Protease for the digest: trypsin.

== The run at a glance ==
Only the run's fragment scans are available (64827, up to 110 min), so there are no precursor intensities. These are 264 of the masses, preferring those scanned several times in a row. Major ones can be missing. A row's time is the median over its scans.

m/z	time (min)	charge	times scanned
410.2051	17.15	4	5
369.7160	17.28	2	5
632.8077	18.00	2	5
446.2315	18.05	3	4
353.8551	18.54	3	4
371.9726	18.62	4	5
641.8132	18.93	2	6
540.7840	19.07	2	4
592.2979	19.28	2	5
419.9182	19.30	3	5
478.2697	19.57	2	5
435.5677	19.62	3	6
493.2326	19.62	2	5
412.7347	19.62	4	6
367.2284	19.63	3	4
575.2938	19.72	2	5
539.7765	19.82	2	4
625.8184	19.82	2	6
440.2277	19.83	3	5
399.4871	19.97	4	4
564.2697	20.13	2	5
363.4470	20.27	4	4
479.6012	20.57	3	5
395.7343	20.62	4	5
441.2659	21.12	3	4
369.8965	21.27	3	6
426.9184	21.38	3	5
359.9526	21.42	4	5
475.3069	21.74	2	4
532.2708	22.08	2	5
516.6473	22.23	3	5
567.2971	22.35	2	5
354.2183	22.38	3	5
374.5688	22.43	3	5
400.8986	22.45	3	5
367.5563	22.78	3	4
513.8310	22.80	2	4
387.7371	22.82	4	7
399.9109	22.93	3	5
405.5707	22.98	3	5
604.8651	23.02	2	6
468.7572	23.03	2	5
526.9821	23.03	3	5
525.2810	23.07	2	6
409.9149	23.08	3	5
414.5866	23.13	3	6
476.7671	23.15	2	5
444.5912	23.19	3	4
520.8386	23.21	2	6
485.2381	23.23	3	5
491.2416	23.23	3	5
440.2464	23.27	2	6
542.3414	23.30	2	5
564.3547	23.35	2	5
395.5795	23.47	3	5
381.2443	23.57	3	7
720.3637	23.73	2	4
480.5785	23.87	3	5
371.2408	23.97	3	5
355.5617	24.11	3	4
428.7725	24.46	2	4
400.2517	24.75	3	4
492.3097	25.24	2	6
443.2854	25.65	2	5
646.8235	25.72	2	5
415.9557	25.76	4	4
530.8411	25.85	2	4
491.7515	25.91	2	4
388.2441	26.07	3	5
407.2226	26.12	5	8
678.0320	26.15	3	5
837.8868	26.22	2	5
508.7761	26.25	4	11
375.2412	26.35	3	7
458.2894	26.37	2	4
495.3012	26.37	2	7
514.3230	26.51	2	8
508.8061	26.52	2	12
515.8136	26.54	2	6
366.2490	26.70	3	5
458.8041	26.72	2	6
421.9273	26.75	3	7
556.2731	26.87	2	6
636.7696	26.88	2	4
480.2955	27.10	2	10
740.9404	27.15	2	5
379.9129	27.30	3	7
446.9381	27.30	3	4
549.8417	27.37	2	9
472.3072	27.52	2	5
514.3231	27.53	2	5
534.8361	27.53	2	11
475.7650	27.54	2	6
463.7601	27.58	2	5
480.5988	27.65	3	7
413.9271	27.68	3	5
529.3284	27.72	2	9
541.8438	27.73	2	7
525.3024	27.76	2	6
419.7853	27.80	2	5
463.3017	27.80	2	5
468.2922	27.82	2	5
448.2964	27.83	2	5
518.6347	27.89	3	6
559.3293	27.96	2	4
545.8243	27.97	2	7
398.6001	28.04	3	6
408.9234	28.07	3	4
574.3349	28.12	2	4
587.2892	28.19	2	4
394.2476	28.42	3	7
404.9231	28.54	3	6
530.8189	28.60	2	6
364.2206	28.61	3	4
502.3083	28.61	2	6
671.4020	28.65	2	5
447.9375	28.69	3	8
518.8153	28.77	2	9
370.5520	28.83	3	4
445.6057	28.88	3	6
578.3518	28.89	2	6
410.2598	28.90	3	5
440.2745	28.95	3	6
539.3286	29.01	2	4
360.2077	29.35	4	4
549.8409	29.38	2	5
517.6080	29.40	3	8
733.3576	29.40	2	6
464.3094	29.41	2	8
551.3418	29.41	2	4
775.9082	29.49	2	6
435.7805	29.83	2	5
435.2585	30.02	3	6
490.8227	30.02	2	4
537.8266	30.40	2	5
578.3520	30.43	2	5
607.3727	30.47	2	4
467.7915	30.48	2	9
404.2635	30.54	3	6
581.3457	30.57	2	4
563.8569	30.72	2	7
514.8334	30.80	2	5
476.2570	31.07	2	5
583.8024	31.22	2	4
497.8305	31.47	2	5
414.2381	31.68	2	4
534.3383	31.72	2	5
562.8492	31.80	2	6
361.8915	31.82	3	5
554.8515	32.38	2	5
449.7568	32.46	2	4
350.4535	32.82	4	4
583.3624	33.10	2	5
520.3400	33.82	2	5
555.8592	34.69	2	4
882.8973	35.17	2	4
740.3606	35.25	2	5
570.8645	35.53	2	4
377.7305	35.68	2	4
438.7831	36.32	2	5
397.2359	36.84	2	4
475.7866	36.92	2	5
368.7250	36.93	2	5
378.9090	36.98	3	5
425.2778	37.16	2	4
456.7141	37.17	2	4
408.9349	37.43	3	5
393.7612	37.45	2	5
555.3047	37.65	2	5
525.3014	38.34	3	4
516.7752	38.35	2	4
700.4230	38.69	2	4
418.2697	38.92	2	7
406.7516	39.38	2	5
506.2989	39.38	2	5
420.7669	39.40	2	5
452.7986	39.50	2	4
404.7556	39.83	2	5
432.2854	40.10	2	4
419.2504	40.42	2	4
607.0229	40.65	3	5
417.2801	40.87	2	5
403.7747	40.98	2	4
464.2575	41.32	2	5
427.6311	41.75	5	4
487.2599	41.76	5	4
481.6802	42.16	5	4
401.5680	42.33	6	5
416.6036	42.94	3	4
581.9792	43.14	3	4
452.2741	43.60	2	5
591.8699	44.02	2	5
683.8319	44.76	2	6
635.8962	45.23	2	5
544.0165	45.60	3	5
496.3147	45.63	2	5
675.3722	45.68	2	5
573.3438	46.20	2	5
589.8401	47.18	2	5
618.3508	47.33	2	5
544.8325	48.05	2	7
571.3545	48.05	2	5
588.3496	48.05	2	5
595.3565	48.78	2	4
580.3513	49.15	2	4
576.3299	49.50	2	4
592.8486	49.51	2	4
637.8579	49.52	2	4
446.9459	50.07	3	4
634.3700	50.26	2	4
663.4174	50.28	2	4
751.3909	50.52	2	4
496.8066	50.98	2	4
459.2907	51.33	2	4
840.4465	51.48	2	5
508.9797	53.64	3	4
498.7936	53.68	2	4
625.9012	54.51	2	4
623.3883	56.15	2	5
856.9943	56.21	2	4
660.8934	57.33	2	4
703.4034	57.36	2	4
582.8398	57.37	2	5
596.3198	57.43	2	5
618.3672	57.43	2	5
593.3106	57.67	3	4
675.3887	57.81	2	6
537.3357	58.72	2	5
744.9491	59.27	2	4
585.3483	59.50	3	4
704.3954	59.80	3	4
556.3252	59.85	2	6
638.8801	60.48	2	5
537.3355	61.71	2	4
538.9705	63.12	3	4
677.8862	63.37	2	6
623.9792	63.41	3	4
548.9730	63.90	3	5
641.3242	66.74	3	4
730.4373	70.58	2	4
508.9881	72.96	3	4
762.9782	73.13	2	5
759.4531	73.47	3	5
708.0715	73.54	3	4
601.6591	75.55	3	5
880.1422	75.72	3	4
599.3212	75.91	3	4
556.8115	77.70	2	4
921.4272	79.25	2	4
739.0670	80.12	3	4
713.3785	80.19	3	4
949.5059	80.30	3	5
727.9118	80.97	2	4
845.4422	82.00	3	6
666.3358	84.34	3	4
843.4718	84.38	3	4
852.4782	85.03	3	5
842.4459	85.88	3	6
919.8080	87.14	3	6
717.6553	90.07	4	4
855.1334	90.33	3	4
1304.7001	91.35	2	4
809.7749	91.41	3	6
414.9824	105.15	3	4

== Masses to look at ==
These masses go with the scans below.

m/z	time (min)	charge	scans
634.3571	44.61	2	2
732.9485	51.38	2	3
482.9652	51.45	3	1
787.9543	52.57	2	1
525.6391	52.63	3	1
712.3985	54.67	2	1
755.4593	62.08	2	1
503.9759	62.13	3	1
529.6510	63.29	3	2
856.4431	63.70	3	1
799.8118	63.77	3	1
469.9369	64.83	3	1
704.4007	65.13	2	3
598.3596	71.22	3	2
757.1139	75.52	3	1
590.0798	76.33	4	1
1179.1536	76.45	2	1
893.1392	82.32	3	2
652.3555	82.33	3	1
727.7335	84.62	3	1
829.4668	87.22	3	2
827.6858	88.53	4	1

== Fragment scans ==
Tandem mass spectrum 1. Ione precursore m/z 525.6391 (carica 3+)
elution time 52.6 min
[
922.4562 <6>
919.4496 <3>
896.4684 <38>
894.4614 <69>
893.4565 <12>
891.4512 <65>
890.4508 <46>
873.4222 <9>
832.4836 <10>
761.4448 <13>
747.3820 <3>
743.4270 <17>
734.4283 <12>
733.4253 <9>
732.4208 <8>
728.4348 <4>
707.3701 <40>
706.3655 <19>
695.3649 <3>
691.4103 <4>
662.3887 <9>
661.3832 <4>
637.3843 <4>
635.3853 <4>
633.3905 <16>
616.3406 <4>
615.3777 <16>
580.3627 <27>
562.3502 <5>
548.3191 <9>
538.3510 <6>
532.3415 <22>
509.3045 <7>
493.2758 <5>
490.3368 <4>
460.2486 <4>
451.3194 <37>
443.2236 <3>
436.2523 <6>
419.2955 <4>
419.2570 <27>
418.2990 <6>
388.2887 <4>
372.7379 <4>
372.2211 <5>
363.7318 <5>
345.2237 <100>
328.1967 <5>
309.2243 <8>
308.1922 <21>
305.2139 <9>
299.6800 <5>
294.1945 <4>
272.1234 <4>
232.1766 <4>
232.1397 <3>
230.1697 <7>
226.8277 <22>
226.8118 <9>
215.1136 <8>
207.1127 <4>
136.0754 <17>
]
Call: (+304.21)-NLTQAYEK(+304.21)
Match probability: 99%
Peak assignments: 451.3194 y1, 580.3627 y2, 743.4270 y3, 372.2211 y3^2, 419.2570 b1, 532.3415 b2, 633.3905 b3, 761.4448 b4, 832.4836 b5, 562.3502 y2-H2O, 615.3777 b3-H2O, 136.0754 imm. Y, 305.2139 intact tag

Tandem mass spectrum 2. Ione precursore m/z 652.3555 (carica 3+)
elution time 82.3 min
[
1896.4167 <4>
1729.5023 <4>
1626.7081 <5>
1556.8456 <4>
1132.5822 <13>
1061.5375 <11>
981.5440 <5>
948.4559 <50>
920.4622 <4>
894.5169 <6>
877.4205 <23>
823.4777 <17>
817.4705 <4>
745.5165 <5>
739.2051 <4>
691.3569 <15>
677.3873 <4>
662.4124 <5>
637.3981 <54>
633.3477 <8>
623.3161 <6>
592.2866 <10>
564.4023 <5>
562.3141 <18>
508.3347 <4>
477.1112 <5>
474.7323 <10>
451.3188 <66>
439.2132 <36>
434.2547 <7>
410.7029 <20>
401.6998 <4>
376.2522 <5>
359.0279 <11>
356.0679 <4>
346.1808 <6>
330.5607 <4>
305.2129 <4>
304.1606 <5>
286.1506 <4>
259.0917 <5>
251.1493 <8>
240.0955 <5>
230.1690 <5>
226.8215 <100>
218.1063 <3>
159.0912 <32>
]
Call: (+304.21)-EGAEEGALAWWK(+304.21)
Match probability: 99%
Peak assignments: 451.3188 y1, 637.3981 y2, 823.4777 y3, 894.5169 y4, 434.2547 b1, 562.3141 b3, 691.3569 b4, 877.4205 b6, 948.4559 b7, 1061.5375 b8, 1132.5822 b9, 920.4622 a7, 259.0917 EE internal, 159.0912 imm. W, 305.2129 intact tag

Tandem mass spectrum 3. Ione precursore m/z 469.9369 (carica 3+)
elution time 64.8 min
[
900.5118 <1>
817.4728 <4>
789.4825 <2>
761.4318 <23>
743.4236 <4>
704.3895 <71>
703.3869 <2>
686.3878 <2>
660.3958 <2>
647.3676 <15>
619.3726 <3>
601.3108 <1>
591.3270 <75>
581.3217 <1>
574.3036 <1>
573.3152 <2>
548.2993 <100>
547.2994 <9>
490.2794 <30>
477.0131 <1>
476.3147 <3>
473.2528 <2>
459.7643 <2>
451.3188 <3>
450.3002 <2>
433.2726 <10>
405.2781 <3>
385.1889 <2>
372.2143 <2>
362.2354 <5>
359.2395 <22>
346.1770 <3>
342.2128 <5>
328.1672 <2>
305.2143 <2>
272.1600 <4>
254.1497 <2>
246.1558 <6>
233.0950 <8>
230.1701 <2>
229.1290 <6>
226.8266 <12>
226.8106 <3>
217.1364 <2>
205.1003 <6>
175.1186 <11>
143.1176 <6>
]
Call: (+304.21)-GADVGITMIAR
Match probability: 99%
Peak assignments: 175.1186 y1, 246.1558 y2, 359.2395 y3, 490.2794 y4, 591.3270 y5, 761.4318 y7, 362.2354 b1, 433.2726 b2, 548.2993 b3, 647.3676 b4, 704.3895 b5, 817.4728 b6, 229.1290 y2-NH3, 342.2128 y3-NH3, 473.2528 y4-NH3, 573.3152 y5-H2O, 574.3036 y5-NH3, 743.4236 y7-H2O, 372.2143 y7-H2O^2, 900.5118 b7-H2O, 405.2781 a2, 619.3726 a4, 789.4825 a6, 205.1003 TM-CO internal, 233.0950 TM internal, 254.1497 GIT-H2O internal, 272.1600 GIT internal, 328.1672 ITM-H2O internal, 346.1770 ITM internal, 305.2143 intact tag

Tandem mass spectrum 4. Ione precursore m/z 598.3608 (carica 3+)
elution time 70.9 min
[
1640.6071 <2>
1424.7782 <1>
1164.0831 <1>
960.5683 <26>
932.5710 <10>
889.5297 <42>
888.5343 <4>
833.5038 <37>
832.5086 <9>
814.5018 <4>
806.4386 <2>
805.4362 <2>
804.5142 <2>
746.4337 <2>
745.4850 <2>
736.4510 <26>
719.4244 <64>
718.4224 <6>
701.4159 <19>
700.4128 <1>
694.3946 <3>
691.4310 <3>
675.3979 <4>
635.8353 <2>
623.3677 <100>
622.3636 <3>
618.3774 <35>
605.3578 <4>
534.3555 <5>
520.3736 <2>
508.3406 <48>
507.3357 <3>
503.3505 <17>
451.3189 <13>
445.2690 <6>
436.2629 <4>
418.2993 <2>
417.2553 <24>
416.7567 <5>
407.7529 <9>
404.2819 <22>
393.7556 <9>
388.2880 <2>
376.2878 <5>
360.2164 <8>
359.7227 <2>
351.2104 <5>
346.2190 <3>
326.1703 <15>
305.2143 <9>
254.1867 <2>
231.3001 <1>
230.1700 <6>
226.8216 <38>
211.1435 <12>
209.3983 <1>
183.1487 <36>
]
Call: (+304.21)-VVN(+0.98)TLGAPIDGK(+304.21)
Match probability: 99%
Peak assignments: 451.3189 y1, 508.3406 y2, 623.3677 y3, 736.4510 y4, 833.5038 y5, 417.2553 y5^2, 404.2819 b1, 503.3505 b2, 618.3774 b3, 719.4244 b4, 832.5086 b5, 889.5297 b6, 960.5683 b7, 605.3578 y3-H2O, 359.7227 y4-H2O^2, 360.2164 y4-NH3^2, 701.4159 b4-H2O, 814.5018 b5-H2O, 376.2878 a1, 691.4310 a4, 804.5142 a5, 932.5710 a7, 183.1487 PI-CO internal, 211.1435 PI internal, 326.1703 PID internal, 305.2143 intact tag

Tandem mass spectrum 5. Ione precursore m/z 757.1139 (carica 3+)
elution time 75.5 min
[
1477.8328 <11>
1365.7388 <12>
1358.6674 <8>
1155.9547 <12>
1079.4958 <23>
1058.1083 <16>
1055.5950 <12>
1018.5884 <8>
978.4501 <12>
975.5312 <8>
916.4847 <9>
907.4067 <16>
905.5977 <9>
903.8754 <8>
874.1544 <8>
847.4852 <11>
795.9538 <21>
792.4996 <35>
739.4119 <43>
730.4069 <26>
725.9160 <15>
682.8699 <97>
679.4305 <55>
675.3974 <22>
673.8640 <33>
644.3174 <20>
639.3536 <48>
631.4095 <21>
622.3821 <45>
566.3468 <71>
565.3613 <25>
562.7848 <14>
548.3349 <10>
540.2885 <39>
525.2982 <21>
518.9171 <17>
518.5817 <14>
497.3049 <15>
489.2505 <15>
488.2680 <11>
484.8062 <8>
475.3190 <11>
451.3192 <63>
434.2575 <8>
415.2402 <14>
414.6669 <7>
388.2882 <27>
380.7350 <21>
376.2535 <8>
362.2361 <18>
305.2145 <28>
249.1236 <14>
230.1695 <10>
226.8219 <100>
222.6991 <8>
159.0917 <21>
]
Call: (+304.21)-ARLDVSTTESLLIDK(+304.21)
Match probability: 99%
Peak assignments: 451.3192 y1, 566.3468 y2, 679.4305 y3, 905.5977 y5, 376.2535 b1, 380.7350 b4^2, 639.3536 b9^2, 682.8699 b10^2, 739.4119 b11^2, 795.9538 b12^2, 548.3349 y2-H2O, 673.8640 b10-H2O^2, 730.4069 b11-H2O^2, 305.2145 intact tag

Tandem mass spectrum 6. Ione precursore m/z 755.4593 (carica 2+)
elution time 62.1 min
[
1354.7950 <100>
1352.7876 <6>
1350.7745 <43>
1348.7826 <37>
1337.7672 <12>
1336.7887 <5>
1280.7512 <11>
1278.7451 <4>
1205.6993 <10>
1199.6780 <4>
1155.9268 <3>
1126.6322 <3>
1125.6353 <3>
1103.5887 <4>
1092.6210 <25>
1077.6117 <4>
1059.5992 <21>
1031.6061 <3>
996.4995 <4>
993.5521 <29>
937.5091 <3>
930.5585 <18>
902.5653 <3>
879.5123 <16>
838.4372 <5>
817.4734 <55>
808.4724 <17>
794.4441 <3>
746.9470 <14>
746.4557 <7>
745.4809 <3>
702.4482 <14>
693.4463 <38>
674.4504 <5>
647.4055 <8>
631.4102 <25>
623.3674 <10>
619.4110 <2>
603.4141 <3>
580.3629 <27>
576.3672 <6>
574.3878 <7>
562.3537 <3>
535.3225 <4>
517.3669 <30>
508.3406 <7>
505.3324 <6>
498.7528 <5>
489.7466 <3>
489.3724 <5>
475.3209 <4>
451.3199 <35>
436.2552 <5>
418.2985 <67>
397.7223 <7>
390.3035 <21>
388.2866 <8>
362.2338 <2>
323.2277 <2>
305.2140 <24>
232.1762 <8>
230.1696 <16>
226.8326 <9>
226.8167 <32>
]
Call: (+304.21)-LVNADIEK(+304.21)
Match probability: 70%
Close rivals: (+304.21)-LVNADLEK(+304.21) (30%)
Peak assignments for the leading candidate: 451.3199 y1, 580.3629 y2, 693.4463 y3, 808.4724 y4, 879.5123 y5, 993.5521 y6, 1092.6210 y7, 418.2985 b1, 517.3669 b2, 631.4102 b3, 702.4482 b4, 817.4734 b5, 930.5585 b6, 1059.5992 b7, 562.3537 y2-H2O, 390.3035 a1, 489.3724 a2, 603.4141 a3, 674.4504 a4, 902.5653 a6, 1031.6061 a7, 746.4557 precursor-H2O^2, 746.9470 precursor-NH3^2, 305.2140 intact tag
Probable second peptide in the scan: (+304.21)-TVAAM(+15.99)SDFAAGANIDGK(+304.21), charge 3, m/z 755.07; its peaks: 505.3324 b2, 508.3406 y2, 576.3672 b3, 623.3674 y3, 647.4055 b4, 794.4441 b5, 996.4995 b7

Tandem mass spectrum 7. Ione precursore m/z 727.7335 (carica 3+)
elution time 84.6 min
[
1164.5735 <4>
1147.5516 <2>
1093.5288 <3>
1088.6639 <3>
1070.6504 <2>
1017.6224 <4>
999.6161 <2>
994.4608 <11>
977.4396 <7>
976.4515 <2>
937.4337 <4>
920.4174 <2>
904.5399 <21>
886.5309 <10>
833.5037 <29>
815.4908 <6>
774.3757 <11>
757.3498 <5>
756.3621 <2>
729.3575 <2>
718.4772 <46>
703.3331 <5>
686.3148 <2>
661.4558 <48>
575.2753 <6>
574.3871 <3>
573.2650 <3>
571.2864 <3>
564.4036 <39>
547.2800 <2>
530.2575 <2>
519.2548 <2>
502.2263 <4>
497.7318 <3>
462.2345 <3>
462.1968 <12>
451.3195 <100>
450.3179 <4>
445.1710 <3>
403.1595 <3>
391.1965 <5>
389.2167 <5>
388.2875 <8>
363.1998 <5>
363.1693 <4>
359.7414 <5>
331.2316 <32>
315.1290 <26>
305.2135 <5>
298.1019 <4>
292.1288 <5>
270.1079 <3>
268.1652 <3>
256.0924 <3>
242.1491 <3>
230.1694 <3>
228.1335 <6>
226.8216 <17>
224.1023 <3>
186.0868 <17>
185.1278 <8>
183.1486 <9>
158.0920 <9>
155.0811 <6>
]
Call: NAEFLQAYGVAIADGPLK(+304.21)
Match probability: 99%
Peak assignments: 451.3195 y1, 564.4036 y2, 661.4558 y3, 331.2316 y3^2, 718.4772 y4, 359.7414 y4^2, 833.5037 y5, 904.5399 y6, 1017.6224 y7, 1088.6639 y8, 186.0868 b2, 315.1290 b3, 462.1968 b4, 575.2753 b5, 703.3331 b6, 774.3757 b7, 937.4337 b8, 994.4608 b9, 1093.5288 b10, 1164.5735 b11, 815.4908 y5-H2O, 886.5309 y6-H2O, 999.6161 y7-H2O, 1070.6504 y8-H2O, 298.1019 b3-NH3, 445.1710 b4-NH3, 686.3148 b6-NH3, 756.3621 b7-H2O, 757.3498 b7-NH3, 920.4174 b8-NH3, 976.4515 b9-H2O, 977.4396 b9-NH3, 158.0920 a2, 155.0811 GP internal, 185.1278 AI internal, 228.1335 GVA internal, 242.1491 LQ internal, 268.1652 GPL internal, 270.1079 DGP internal, 292.1288 AYG internal, 389.2167 FLQ internal, 391.1965 AYGV internal, 305.2135 intact tag

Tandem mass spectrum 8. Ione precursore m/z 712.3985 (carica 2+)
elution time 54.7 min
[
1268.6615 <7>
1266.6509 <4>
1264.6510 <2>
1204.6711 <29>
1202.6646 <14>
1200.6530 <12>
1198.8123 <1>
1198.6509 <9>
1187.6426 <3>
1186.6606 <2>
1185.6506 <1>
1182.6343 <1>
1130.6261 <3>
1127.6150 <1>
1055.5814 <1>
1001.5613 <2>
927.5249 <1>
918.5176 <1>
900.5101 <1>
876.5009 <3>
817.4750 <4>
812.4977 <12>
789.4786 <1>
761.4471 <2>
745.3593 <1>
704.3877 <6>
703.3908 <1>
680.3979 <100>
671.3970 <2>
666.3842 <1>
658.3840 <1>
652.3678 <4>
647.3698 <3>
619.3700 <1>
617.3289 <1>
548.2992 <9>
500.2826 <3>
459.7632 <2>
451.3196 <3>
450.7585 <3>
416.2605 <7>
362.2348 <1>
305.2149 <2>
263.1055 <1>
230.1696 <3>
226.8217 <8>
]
Against scan 3, the neutral mass is about 15.99 Da heavier. The peaks in common include that scan's b1, b3, b4, b5 and b6.
Call: (+304.21)-GADVGITM(+15.99)IAR
Match probability: 90%
Peak assignments: 876.5009 y8, 362.2348 b1, 548.2992 b3, 647.3698 b4, 704.3877 b5, 817.4750 b6, 918.5176 b7, 812.4977 y8-CH4SO, 927.5249 y9-CH4SO, 900.5101 b7-H2O, 1001.5613 b8-CH4SO, 619.3700 a4, 789.4786 a6, 680.3979 precursor-CH4SO^2, 703.3908 precursor-H2O^2, 305.2149 intact tag

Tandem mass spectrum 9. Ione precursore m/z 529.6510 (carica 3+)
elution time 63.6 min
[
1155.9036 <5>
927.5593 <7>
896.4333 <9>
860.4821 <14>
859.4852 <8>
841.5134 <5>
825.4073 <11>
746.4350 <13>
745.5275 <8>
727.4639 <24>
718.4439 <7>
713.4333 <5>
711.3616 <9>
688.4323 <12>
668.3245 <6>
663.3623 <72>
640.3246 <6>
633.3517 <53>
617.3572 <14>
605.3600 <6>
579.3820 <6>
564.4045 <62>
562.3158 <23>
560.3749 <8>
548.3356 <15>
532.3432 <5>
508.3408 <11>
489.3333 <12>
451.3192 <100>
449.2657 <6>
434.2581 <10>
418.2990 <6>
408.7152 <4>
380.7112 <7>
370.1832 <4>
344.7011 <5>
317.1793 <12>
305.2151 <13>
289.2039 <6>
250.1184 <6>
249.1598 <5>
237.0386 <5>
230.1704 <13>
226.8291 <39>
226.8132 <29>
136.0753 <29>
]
Call: (+304.21)-EQAINYLK(+304.21)
Match probability: 99%
Peak assignments: 451.3192 y1, 564.4045 y2, 727.4639 y3, 841.5134 y4, 434.2581 b1, 562.3158 b2, 633.3517 b3, 746.4350 b4, 860.4821 b5, 605.3600 a3, 718.4439 a4, 136.0753 imm. Y, 305.2151 intact tag

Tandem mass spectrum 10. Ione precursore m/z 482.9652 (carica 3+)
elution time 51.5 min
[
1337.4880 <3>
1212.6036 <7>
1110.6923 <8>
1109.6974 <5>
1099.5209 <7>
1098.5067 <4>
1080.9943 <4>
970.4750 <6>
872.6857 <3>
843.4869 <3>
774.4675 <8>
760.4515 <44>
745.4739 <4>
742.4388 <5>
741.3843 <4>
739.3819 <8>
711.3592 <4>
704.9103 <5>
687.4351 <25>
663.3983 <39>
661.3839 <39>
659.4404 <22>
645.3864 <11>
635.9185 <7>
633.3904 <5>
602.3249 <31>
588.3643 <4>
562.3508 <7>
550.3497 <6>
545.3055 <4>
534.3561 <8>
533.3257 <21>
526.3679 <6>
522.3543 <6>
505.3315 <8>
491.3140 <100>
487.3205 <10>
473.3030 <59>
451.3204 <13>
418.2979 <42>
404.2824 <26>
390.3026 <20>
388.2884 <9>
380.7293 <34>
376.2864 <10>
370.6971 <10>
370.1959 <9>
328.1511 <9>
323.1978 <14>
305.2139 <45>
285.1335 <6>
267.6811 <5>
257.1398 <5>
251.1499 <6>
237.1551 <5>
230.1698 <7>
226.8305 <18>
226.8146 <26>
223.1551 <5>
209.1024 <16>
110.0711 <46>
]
Call: (+304.21)-VSPVPET(-18.01)K(+304.21)
Match probability: 85%
Peak assignments: 451.3204 y1, 534.3561 y2, 267.6811 y2^2, 663.3983 y3, 760.4515 y4, 380.7293 y4^2, 404.2824 b1, 491.3140 b2, 588.3643 b3, 687.4351 b4, 645.3864 y3-H2O, 323.1978 y3-H2O^2, 742.4388 y4-H2O, 473.3030 b2-H2O, 376.2864 a1, 659.4404 a4, 305.2139 intact tag

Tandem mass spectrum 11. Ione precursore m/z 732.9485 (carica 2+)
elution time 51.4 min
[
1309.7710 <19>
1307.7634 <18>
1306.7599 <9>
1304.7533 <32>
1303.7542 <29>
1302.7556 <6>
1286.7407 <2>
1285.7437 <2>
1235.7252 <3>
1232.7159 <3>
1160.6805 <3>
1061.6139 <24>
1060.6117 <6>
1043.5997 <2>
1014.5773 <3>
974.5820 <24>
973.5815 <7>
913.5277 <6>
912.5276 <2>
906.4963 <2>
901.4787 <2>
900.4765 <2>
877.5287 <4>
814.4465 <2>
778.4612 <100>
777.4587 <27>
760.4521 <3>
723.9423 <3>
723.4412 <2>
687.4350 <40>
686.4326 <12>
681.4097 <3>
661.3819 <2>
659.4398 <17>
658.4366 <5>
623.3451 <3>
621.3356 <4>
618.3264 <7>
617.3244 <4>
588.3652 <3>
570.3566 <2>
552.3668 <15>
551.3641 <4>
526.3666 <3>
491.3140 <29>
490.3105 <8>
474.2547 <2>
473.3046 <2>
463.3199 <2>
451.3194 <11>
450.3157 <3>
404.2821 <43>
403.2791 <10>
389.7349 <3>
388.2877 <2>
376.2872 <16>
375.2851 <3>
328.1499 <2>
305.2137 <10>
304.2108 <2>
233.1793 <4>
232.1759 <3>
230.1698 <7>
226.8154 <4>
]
Against scan 10, the neutral mass is about 18.01 Da heavier. Recurring here: that scan's b1, b2, b3, b4 and y1. Shifted by that mass, divided by the ion's charge: that scan's y2 to 552.3668, y3 to 681.4097, y4 to 778.4612, y4^2 to 389.7349.
Call: (+304.21)-VSPVPETK(+304.21)
Match probability: 99%
Peak assignments: 451.3194 y1, 552.3668 y2, 681.4097 y3, 778.4612 y4, 389.7349 y4^2, 877.5287 y5, 974.5820 y6, 1061.6139 y7, 404.2821 b1, 491.3140 b2, 588.3652 b3, 687.4350 b4, 913.5277 b6, 1014.5773 b7, 760.4521 y4-H2O, 1043.5997 y7-H2O, 473.3046 b2-H2O, 570.3566 b3-H2O, 376.2872 a1, 463.3199 a2, 659.4398 a4, 723.9423 precursor-H2O^2, 328.1499 PET internal, 305.2137 intact tag

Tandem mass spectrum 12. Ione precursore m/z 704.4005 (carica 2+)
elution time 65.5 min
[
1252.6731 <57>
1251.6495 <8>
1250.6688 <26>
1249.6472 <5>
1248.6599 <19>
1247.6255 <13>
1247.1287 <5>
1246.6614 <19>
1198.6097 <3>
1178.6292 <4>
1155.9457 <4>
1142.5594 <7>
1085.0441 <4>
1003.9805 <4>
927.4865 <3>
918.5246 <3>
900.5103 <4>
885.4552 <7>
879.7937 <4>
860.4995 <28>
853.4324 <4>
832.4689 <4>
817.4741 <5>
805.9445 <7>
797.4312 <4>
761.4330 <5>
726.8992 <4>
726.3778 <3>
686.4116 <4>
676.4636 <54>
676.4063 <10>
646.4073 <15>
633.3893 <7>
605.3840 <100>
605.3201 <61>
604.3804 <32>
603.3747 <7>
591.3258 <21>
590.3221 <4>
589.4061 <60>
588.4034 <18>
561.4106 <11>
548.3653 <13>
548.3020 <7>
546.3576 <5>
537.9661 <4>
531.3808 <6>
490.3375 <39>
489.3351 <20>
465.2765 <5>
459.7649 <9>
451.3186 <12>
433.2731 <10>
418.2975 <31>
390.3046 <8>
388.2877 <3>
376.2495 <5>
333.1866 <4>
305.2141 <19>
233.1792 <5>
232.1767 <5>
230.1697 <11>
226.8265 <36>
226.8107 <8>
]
The same neutral mass as scan 3, in a different charge state. The peaks in common include that scan's b2, b3, b6, y5 and y7.
Call: (+304.21)-GADVGITMIAR
Match probability: 90%
Peak assignments: 591.3258 y5, 761.4330 y7, 860.4995 y8, 433.2731 b2, 548.3020 b3, 817.4741 b6, 918.5246 b7, 686.4116 y6-H2O, 900.5103 b7-H2O, 305.2141 intact tag

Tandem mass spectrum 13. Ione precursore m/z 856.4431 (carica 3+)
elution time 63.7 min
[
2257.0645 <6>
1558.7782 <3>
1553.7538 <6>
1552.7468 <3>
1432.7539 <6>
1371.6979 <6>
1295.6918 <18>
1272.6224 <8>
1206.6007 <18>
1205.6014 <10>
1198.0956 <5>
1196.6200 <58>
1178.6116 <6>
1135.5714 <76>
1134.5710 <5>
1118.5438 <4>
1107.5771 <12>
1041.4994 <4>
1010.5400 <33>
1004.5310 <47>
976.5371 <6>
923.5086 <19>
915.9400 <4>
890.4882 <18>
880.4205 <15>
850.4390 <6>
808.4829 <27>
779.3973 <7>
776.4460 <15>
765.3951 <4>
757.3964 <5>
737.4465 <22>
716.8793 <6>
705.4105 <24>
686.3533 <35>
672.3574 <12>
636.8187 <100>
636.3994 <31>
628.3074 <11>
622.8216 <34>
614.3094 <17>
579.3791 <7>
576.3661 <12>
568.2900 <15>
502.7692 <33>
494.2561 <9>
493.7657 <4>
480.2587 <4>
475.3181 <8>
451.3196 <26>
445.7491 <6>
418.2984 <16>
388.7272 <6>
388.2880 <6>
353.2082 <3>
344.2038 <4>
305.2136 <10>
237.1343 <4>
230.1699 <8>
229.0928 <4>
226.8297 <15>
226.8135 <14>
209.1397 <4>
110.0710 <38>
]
Call: (+304.21)-LGTQ(+0.98)ANNMHVWSDATGQK(+304.21)
Match probability: 99%
Peak assignments: 451.3196 y1, 579.3791 y2, 636.3994 y3, 737.4465 y4, 808.4829 y5, 923.5086 y6, 1010.5400 y7, 1196.6200 y8, 1295.6918 y9, 1432.7539 y10, 716.8793 y10^2, 418.2984 b1, 475.3181 b2, 576.3661 b3, 705.4105 b4, 776.4460 b5, 890.4882 b6, 1004.5310 b7, 1135.5714 b8, 1272.6224 b9, 636.8187 b9^2, 1371.6979 b10, 686.3533 b10^2, 779.3973 b11^2, 880.4205 b13^2, 915.9400 b14^2, 1178.6116 y8-H2O, 1118.5438 b8-NH3, 628.3074 b9-NH3^2, 976.5371 a7, 1107.5771 a8, 850.4390 precursor-H2O^3, 209.1397 HV-CO internal, 229.0928 NN internal, 237.1343 HV internal, 110.0710 imm. H, 305.2136 intact tag

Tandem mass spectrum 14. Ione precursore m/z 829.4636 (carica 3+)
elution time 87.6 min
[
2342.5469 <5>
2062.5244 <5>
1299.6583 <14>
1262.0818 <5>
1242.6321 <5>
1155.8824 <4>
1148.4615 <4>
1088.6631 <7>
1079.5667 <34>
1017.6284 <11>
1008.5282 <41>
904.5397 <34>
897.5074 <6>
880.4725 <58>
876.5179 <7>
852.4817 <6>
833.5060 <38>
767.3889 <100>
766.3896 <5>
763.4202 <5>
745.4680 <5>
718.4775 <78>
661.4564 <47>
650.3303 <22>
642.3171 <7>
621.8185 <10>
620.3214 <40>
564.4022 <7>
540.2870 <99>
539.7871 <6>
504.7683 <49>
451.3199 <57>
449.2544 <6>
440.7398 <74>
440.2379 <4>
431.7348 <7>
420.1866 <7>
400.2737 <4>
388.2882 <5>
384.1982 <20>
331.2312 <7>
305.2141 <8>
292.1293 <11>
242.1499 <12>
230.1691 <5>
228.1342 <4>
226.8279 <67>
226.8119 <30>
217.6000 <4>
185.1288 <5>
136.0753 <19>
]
Against scan 7, this peptide measures about 305.19 Da heavier. The peaks in common include that scan's y2, y3, y3^2, y4, y5, y6, y7 and y8. Shifted by that mass: scan 7's b3 to 620.3214, b4 to 767.3889, b5 to 880.4725, b6 to 1008.5282, b7 to 1079.5667.
Call: (+304.21)-N(+0.98)AEFLQAYGVAIADGPLK(+304.21)
Match probability: 90%
Peak assignments: 451.3199 y1, 564.4022 y2, 661.4564 y3, 331.2312 y3^2, 718.4775 y4, 833.5060 y5, 904.5397 y6, 1017.6284 y7, 1088.6631 y8, 620.3214 b3, 767.3889 b4, 880.4725 b5, 1008.5282 b6, 1079.5667 b7, 1242.6321 b8, 1299.6583 b9, 852.4817 a5, 185.1288 AI internal, 228.1342 GVA internal, 242.1499 LQ internal, 292.1293 AYG internal, 420.1866 QAYG internal, 136.0753 imm. Y, 305.2141 intact tag

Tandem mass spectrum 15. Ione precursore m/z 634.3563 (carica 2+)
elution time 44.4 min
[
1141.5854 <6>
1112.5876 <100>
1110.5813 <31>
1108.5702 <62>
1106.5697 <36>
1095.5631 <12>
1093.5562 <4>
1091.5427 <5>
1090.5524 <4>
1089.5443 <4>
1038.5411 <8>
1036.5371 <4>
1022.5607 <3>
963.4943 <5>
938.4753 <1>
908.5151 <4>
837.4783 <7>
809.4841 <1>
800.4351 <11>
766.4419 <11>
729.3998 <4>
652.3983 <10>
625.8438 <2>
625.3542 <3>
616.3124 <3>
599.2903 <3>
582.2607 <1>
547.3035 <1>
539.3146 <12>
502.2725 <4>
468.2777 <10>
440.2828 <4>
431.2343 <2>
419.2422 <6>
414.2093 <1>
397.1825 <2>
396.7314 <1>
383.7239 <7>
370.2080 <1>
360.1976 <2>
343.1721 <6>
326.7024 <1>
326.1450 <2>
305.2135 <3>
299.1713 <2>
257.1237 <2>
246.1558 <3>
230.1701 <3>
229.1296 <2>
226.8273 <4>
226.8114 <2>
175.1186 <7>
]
Call: (+304.21)-YALNAANAR
Match probability: 99%
Peak assignments: 175.1186 y1, 246.1558 y2, 360.1976 y3, 431.2343 y4, 502.2725 y5, 616.3124 y6, 729.3998 y7, 800.4351 y8, 468.2777 b1, 539.3146 b2, 652.3983 b3, 766.4419 b4, 837.4783 b5, 908.5151 b6, 1022.5607 b7, 229.1296 y2-NH3, 343.1721 y3-NH3, 414.2093 y4-NH3, 599.2903 y6-NH3, 440.2828 a1, 809.4841 a5, 625.3542 precursor-H2O^2, 625.8438 precursor-NH3^2, 257.1237 NAA internal, 299.1713 ALN internal, 370.2080 ALNA internal, 305.2135 intact tag

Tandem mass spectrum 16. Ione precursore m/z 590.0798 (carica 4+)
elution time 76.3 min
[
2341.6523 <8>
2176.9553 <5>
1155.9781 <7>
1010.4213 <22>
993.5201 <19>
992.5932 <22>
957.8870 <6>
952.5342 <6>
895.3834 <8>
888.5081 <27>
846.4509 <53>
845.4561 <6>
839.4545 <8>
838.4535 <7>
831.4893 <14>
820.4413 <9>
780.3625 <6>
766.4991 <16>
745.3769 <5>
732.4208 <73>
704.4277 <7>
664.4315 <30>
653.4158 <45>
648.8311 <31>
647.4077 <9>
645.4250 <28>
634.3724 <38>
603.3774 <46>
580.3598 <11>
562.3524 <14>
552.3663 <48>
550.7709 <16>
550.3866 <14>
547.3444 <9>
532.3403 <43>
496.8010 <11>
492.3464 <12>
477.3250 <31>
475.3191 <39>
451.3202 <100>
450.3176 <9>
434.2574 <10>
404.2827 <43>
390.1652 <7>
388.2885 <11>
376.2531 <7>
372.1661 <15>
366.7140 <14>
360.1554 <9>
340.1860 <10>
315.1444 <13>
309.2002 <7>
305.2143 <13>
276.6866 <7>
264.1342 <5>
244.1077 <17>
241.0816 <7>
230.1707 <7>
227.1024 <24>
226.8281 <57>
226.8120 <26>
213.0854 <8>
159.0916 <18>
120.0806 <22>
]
Call: (+304.21)-VAQEVGWQYPEITTK(+304.21)
Match probability: 99%
Peak assignments: 451.3202 y1, 552.3663 y2, 276.6866 y2^2, 653.4158 y3, 766.4991 y4, 992.5932 y6, 496.8010 y6^2, 404.2827 b1, 475.3191 b2, 603.3774 b3, 732.4208 b4, 831.4893 b5, 888.5081 b6, 704.4277 a4, 340.1860 PEI internal, 372.1661 GWQ internal, 390.1652 YPE internal, 159.0916 imm. W, 305.2143 intact tag

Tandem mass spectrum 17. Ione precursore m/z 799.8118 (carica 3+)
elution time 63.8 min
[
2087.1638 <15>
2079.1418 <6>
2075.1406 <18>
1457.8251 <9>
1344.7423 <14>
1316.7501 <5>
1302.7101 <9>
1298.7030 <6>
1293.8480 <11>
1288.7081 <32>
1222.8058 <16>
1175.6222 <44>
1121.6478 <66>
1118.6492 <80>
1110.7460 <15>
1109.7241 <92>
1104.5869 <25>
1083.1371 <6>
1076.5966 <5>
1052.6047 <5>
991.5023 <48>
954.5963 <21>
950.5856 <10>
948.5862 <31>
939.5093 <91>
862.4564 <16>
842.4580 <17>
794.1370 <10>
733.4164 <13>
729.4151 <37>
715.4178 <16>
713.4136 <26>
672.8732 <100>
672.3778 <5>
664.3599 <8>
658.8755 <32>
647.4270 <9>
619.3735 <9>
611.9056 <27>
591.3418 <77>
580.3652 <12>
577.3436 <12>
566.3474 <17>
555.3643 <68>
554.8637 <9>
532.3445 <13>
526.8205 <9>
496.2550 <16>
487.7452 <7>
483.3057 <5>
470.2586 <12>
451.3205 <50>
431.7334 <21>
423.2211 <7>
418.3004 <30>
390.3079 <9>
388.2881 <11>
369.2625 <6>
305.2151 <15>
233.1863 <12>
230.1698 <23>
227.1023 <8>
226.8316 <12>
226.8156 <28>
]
Call: (+304.21)-INSNEELALPK(+304.21)EK(+304.21)
Match probability: 99%
Peak assignments: 451.3205 y1, 580.3652 y2, 1109.7241 y4, 555.3643 y4^2, 1222.8058 y5, 611.9056 y5^2, 1293.8480 y6, 647.4270 y6^2, 418.3004 b1, 532.3445 b2, 619.3735 b3, 733.4164 b4, 862.4564 b5, 991.5023 b6, 1104.5869 b7, 1175.6222 b8, 1288.7081 b9, 390.3079 a1, 1076.5966 a7, 794.1370 precursor-NH3^3, 305.2151 intact tag
Probable second peptide in the scan: (+304.21)-K(+304.21)NNSEYIPEFDK(+304.21), charge 3, m/z 799.45; its peaks: 566.3474 y2, 713.4136 y3, 842.4580 y4, 939.5093 y5, 1344.7423 b6, 1457.8251 b7

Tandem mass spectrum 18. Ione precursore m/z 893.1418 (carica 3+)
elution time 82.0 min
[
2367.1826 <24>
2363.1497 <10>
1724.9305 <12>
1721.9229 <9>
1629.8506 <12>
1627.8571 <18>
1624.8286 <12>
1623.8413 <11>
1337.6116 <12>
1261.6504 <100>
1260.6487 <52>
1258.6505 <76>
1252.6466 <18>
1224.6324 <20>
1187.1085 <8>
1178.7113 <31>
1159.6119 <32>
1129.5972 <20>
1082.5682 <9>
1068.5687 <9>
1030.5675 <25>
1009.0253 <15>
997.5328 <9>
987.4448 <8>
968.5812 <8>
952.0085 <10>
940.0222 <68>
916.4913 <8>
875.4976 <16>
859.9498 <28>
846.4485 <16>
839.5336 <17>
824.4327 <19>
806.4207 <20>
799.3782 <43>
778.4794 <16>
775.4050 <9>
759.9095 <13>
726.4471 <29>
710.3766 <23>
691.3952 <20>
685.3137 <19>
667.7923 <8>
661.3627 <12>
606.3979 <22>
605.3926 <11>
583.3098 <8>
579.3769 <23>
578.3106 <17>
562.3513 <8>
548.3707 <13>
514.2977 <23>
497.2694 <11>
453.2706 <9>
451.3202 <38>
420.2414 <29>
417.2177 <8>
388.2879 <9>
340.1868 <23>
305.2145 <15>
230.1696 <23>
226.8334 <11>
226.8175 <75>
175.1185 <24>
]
Call: (+304.21)-DYTDGMK(+304.21)VEALANFPIER
Match probability: 99%
Peak assignments: 175.1185 y1, 514.2977 y4, 661.3627 y5, 775.4050 y6, 846.4485 y7, 1030.5675 y9, 1159.6119 y10, 940.0222 y14^2, 997.5328 y15^2, 1129.5972 y17^2, 420.2414 b1, 583.3098 b2, 799.3782 b4, 987.4448 b6, 710.3766 b7^2, 759.9095 b8^2, 824.4327 b9^2, 859.9498 b10^2, 916.4913 b11^2, 952.0085 b12^2, 1009.0253 b13^2, 1082.5682 b14^2, 497.2694 y4-NH3, 1629.8506 b9-H2O, 340.1868 PIE internal, 305.2145 intact tag

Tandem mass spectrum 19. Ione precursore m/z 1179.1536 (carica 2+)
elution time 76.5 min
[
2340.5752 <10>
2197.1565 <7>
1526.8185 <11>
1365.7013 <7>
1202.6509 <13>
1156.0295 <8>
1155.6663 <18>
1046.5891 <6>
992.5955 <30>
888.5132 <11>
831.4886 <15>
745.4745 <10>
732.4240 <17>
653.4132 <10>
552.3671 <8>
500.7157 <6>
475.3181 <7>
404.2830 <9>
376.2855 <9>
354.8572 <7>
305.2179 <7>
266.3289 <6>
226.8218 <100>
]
Same neutral mass as scan 16, in a different charge state and at about the same time. The peaks in common include scan 16's b1, b2, b4, b5, b6, y2, y3 and y6.
Call: (+304.21)-VAQEVGWQYPEITTK(+304.21)
Match probability: 99%
Peak assignments: 552.3671 y2, 653.4132 y3, 992.5955 y6, 1155.6663 y7, 1526.8185 y10, 404.2830 b1, 475.3181 b2, 732.4240 b4, 831.4886 b5, 888.5132 b6, 1202.6509 b8, 1365.7013 b9, 376.2855 a1

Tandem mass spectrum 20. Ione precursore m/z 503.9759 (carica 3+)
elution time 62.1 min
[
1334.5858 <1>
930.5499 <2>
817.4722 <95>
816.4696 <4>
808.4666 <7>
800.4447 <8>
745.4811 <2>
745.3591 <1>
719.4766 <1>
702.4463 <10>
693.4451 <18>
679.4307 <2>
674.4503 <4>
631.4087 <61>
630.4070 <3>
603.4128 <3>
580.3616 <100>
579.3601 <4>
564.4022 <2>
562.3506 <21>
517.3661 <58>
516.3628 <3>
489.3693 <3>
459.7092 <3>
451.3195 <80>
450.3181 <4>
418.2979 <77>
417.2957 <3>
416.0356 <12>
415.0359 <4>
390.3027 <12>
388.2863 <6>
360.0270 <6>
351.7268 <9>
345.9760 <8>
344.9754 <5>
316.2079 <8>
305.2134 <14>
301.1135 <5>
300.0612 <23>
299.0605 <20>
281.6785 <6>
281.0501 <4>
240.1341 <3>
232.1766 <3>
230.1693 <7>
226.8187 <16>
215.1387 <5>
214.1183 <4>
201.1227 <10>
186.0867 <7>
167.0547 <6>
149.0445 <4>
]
Call: (+304.21)-LVNADIEK(+304.21)
Match probability: 70%
Close rivals: (+304.21)-LVNADLEK(+304.21) (30%)
Peak assignments for the leading candidate: 451.3195 y1, 580.3616 y2, 693.4451 y3, 808.4666 y4, 418.2979 b1, 517.3661 b2, 631.4087 b3, 702.4463 b4, 817.4722 b5, 930.5499 b6, 562.3506 y2-H2O, 281.6785 y2-H2O^2, 800.4447 b5-NH3, 390.3027 a1, 489.3693 a2, 603.4128 a3, 674.4503 a4, 186.0867 NA internal, 214.1183 VN internal, 301.1135 NAD internal, 305.2134 intact tag

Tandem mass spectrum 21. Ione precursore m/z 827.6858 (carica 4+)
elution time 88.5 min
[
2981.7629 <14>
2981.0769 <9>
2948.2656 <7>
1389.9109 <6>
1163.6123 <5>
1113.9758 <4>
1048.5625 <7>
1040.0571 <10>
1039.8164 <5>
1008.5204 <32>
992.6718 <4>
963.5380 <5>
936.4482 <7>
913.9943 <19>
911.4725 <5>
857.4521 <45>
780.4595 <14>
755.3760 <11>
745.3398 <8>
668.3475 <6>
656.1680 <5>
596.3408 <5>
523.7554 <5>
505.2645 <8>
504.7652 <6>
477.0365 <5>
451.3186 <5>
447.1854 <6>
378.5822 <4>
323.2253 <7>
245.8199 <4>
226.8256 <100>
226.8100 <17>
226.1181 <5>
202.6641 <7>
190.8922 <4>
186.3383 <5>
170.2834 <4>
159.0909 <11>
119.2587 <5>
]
Call: (+304.21)-ALPDEERQEIIDIVTSWPGVSGAHDLR
Match probability: 90%
Peak assignments: 668.3475 y6, 755.3760 y7, 911.4725 y9, 1008.5204 y10, 504.7652 y10^2, 857.4521 b12^2, 913.9943 b13^2, 1048.5625 b16-H2O^2, 159.0909 imm. W

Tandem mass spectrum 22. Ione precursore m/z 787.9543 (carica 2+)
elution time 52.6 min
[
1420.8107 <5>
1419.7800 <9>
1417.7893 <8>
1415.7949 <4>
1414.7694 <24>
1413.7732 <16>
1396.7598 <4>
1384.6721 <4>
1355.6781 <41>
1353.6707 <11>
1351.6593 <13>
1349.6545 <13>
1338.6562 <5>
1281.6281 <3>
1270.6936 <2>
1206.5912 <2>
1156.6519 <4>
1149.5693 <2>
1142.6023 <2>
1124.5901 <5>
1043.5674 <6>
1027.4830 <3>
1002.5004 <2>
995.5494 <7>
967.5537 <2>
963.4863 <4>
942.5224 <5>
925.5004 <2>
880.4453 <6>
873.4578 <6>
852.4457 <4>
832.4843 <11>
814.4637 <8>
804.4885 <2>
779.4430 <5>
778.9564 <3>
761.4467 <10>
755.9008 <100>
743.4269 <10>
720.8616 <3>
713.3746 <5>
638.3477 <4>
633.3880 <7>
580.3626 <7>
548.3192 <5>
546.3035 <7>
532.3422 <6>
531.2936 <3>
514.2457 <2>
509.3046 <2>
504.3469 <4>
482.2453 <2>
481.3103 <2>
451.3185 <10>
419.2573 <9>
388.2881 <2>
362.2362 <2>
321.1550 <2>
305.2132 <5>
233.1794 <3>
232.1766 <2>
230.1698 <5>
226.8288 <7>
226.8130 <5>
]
The same neutral mass as scan 1, in a different charge state and at about the same time. Recurring here: scan 1's b1, b2, b3, b4, b5, y1, y2 and y3.
Call: (+304.21)-NLTQAYEK(+304.21)
Match probability: 99%
Peak assignments: 451.3185 y1, 580.3626 y2, 743.4269 y3, 814.4637 y4, 942.5224 y5, 1043.5674 y6, 1156.6519 y7, 419.2573 b1, 532.3422 b2, 633.3880 b3, 761.4467 b4, 832.4843 b5, 995.5494 b6, 1124.5901 b7, 925.5004 y5-NH3, 504.3469 a2, 804.4885 a5, 967.5537 a6, 778.9564 precursor-H2O^2, 779.4430 precursor-NH3^2, 305.2132 intact tag
Probable second peptide in the scan: (+304.21)-GFEGGQM(+15.99)PLYR, charge 2, m/z 787.90; its peaks: 509.3046 b2, 548.3192 y4, 638.3477 b3, 880.4453 b6, 1027.4830 b7

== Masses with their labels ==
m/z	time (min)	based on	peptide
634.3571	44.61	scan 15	(+304.21)-YALNAANAR
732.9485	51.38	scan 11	(+304.21)-VSPVPETK(+304.21)
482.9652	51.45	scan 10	(+304.21)-VSPVPET(-18.01)K(+304.21)
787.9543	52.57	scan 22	(+304.21)-NLTQAYEK(+304.21)
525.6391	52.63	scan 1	(+304.21)-NLTQAYEK(+304.21)
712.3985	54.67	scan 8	(+304.21)-GADVGITM(+15.99)IAR
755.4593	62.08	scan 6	(+304.21)-LVNADIEK(+304.21) (I or L uncertain)
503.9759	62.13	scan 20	(+304.21)-LVNADIEK(+304.21) (I or L uncertain)
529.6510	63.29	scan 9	(+304.21)-EQAINYLK(+304.21)
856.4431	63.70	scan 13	(+304.21)-LGTQ(+0.98)ANNMHVWSDATGQK(+304.21)
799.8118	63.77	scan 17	(+304.21)-INSNEELALPK(+304.21)EK(+304.21)
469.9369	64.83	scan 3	(+304.21)-GADVGITMIAR
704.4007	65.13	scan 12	(+304.21)-GADVGITMIAR
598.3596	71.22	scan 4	(+304.21)-VVN(+0.98)TLGAPIDGK(+304.21)
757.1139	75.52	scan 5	(+304.21)-ARLDVSTTESLLIDK(+304.21)
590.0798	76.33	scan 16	(+304.21)-VAQEVGWQYPEITTK(+304.21)
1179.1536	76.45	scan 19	(+304.21)-VAQEVGWQYPEITTK(+304.21)
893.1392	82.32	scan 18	(+304.21)-DYTDGMK(+304.21)VEALANFPIER
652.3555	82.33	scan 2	(+304.21)-EGAEEGALAWWK(+304.21)
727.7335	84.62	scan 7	NAEFLQAYGVAIADGPLK(+304.21)
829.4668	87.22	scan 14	(+304.21)-N(+0.98)AEFLQAYGVAIADGPLK(+304.21)
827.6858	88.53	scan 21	(+304.21)-ALPDEERQEIIDIVTSWPGVSGAHDLR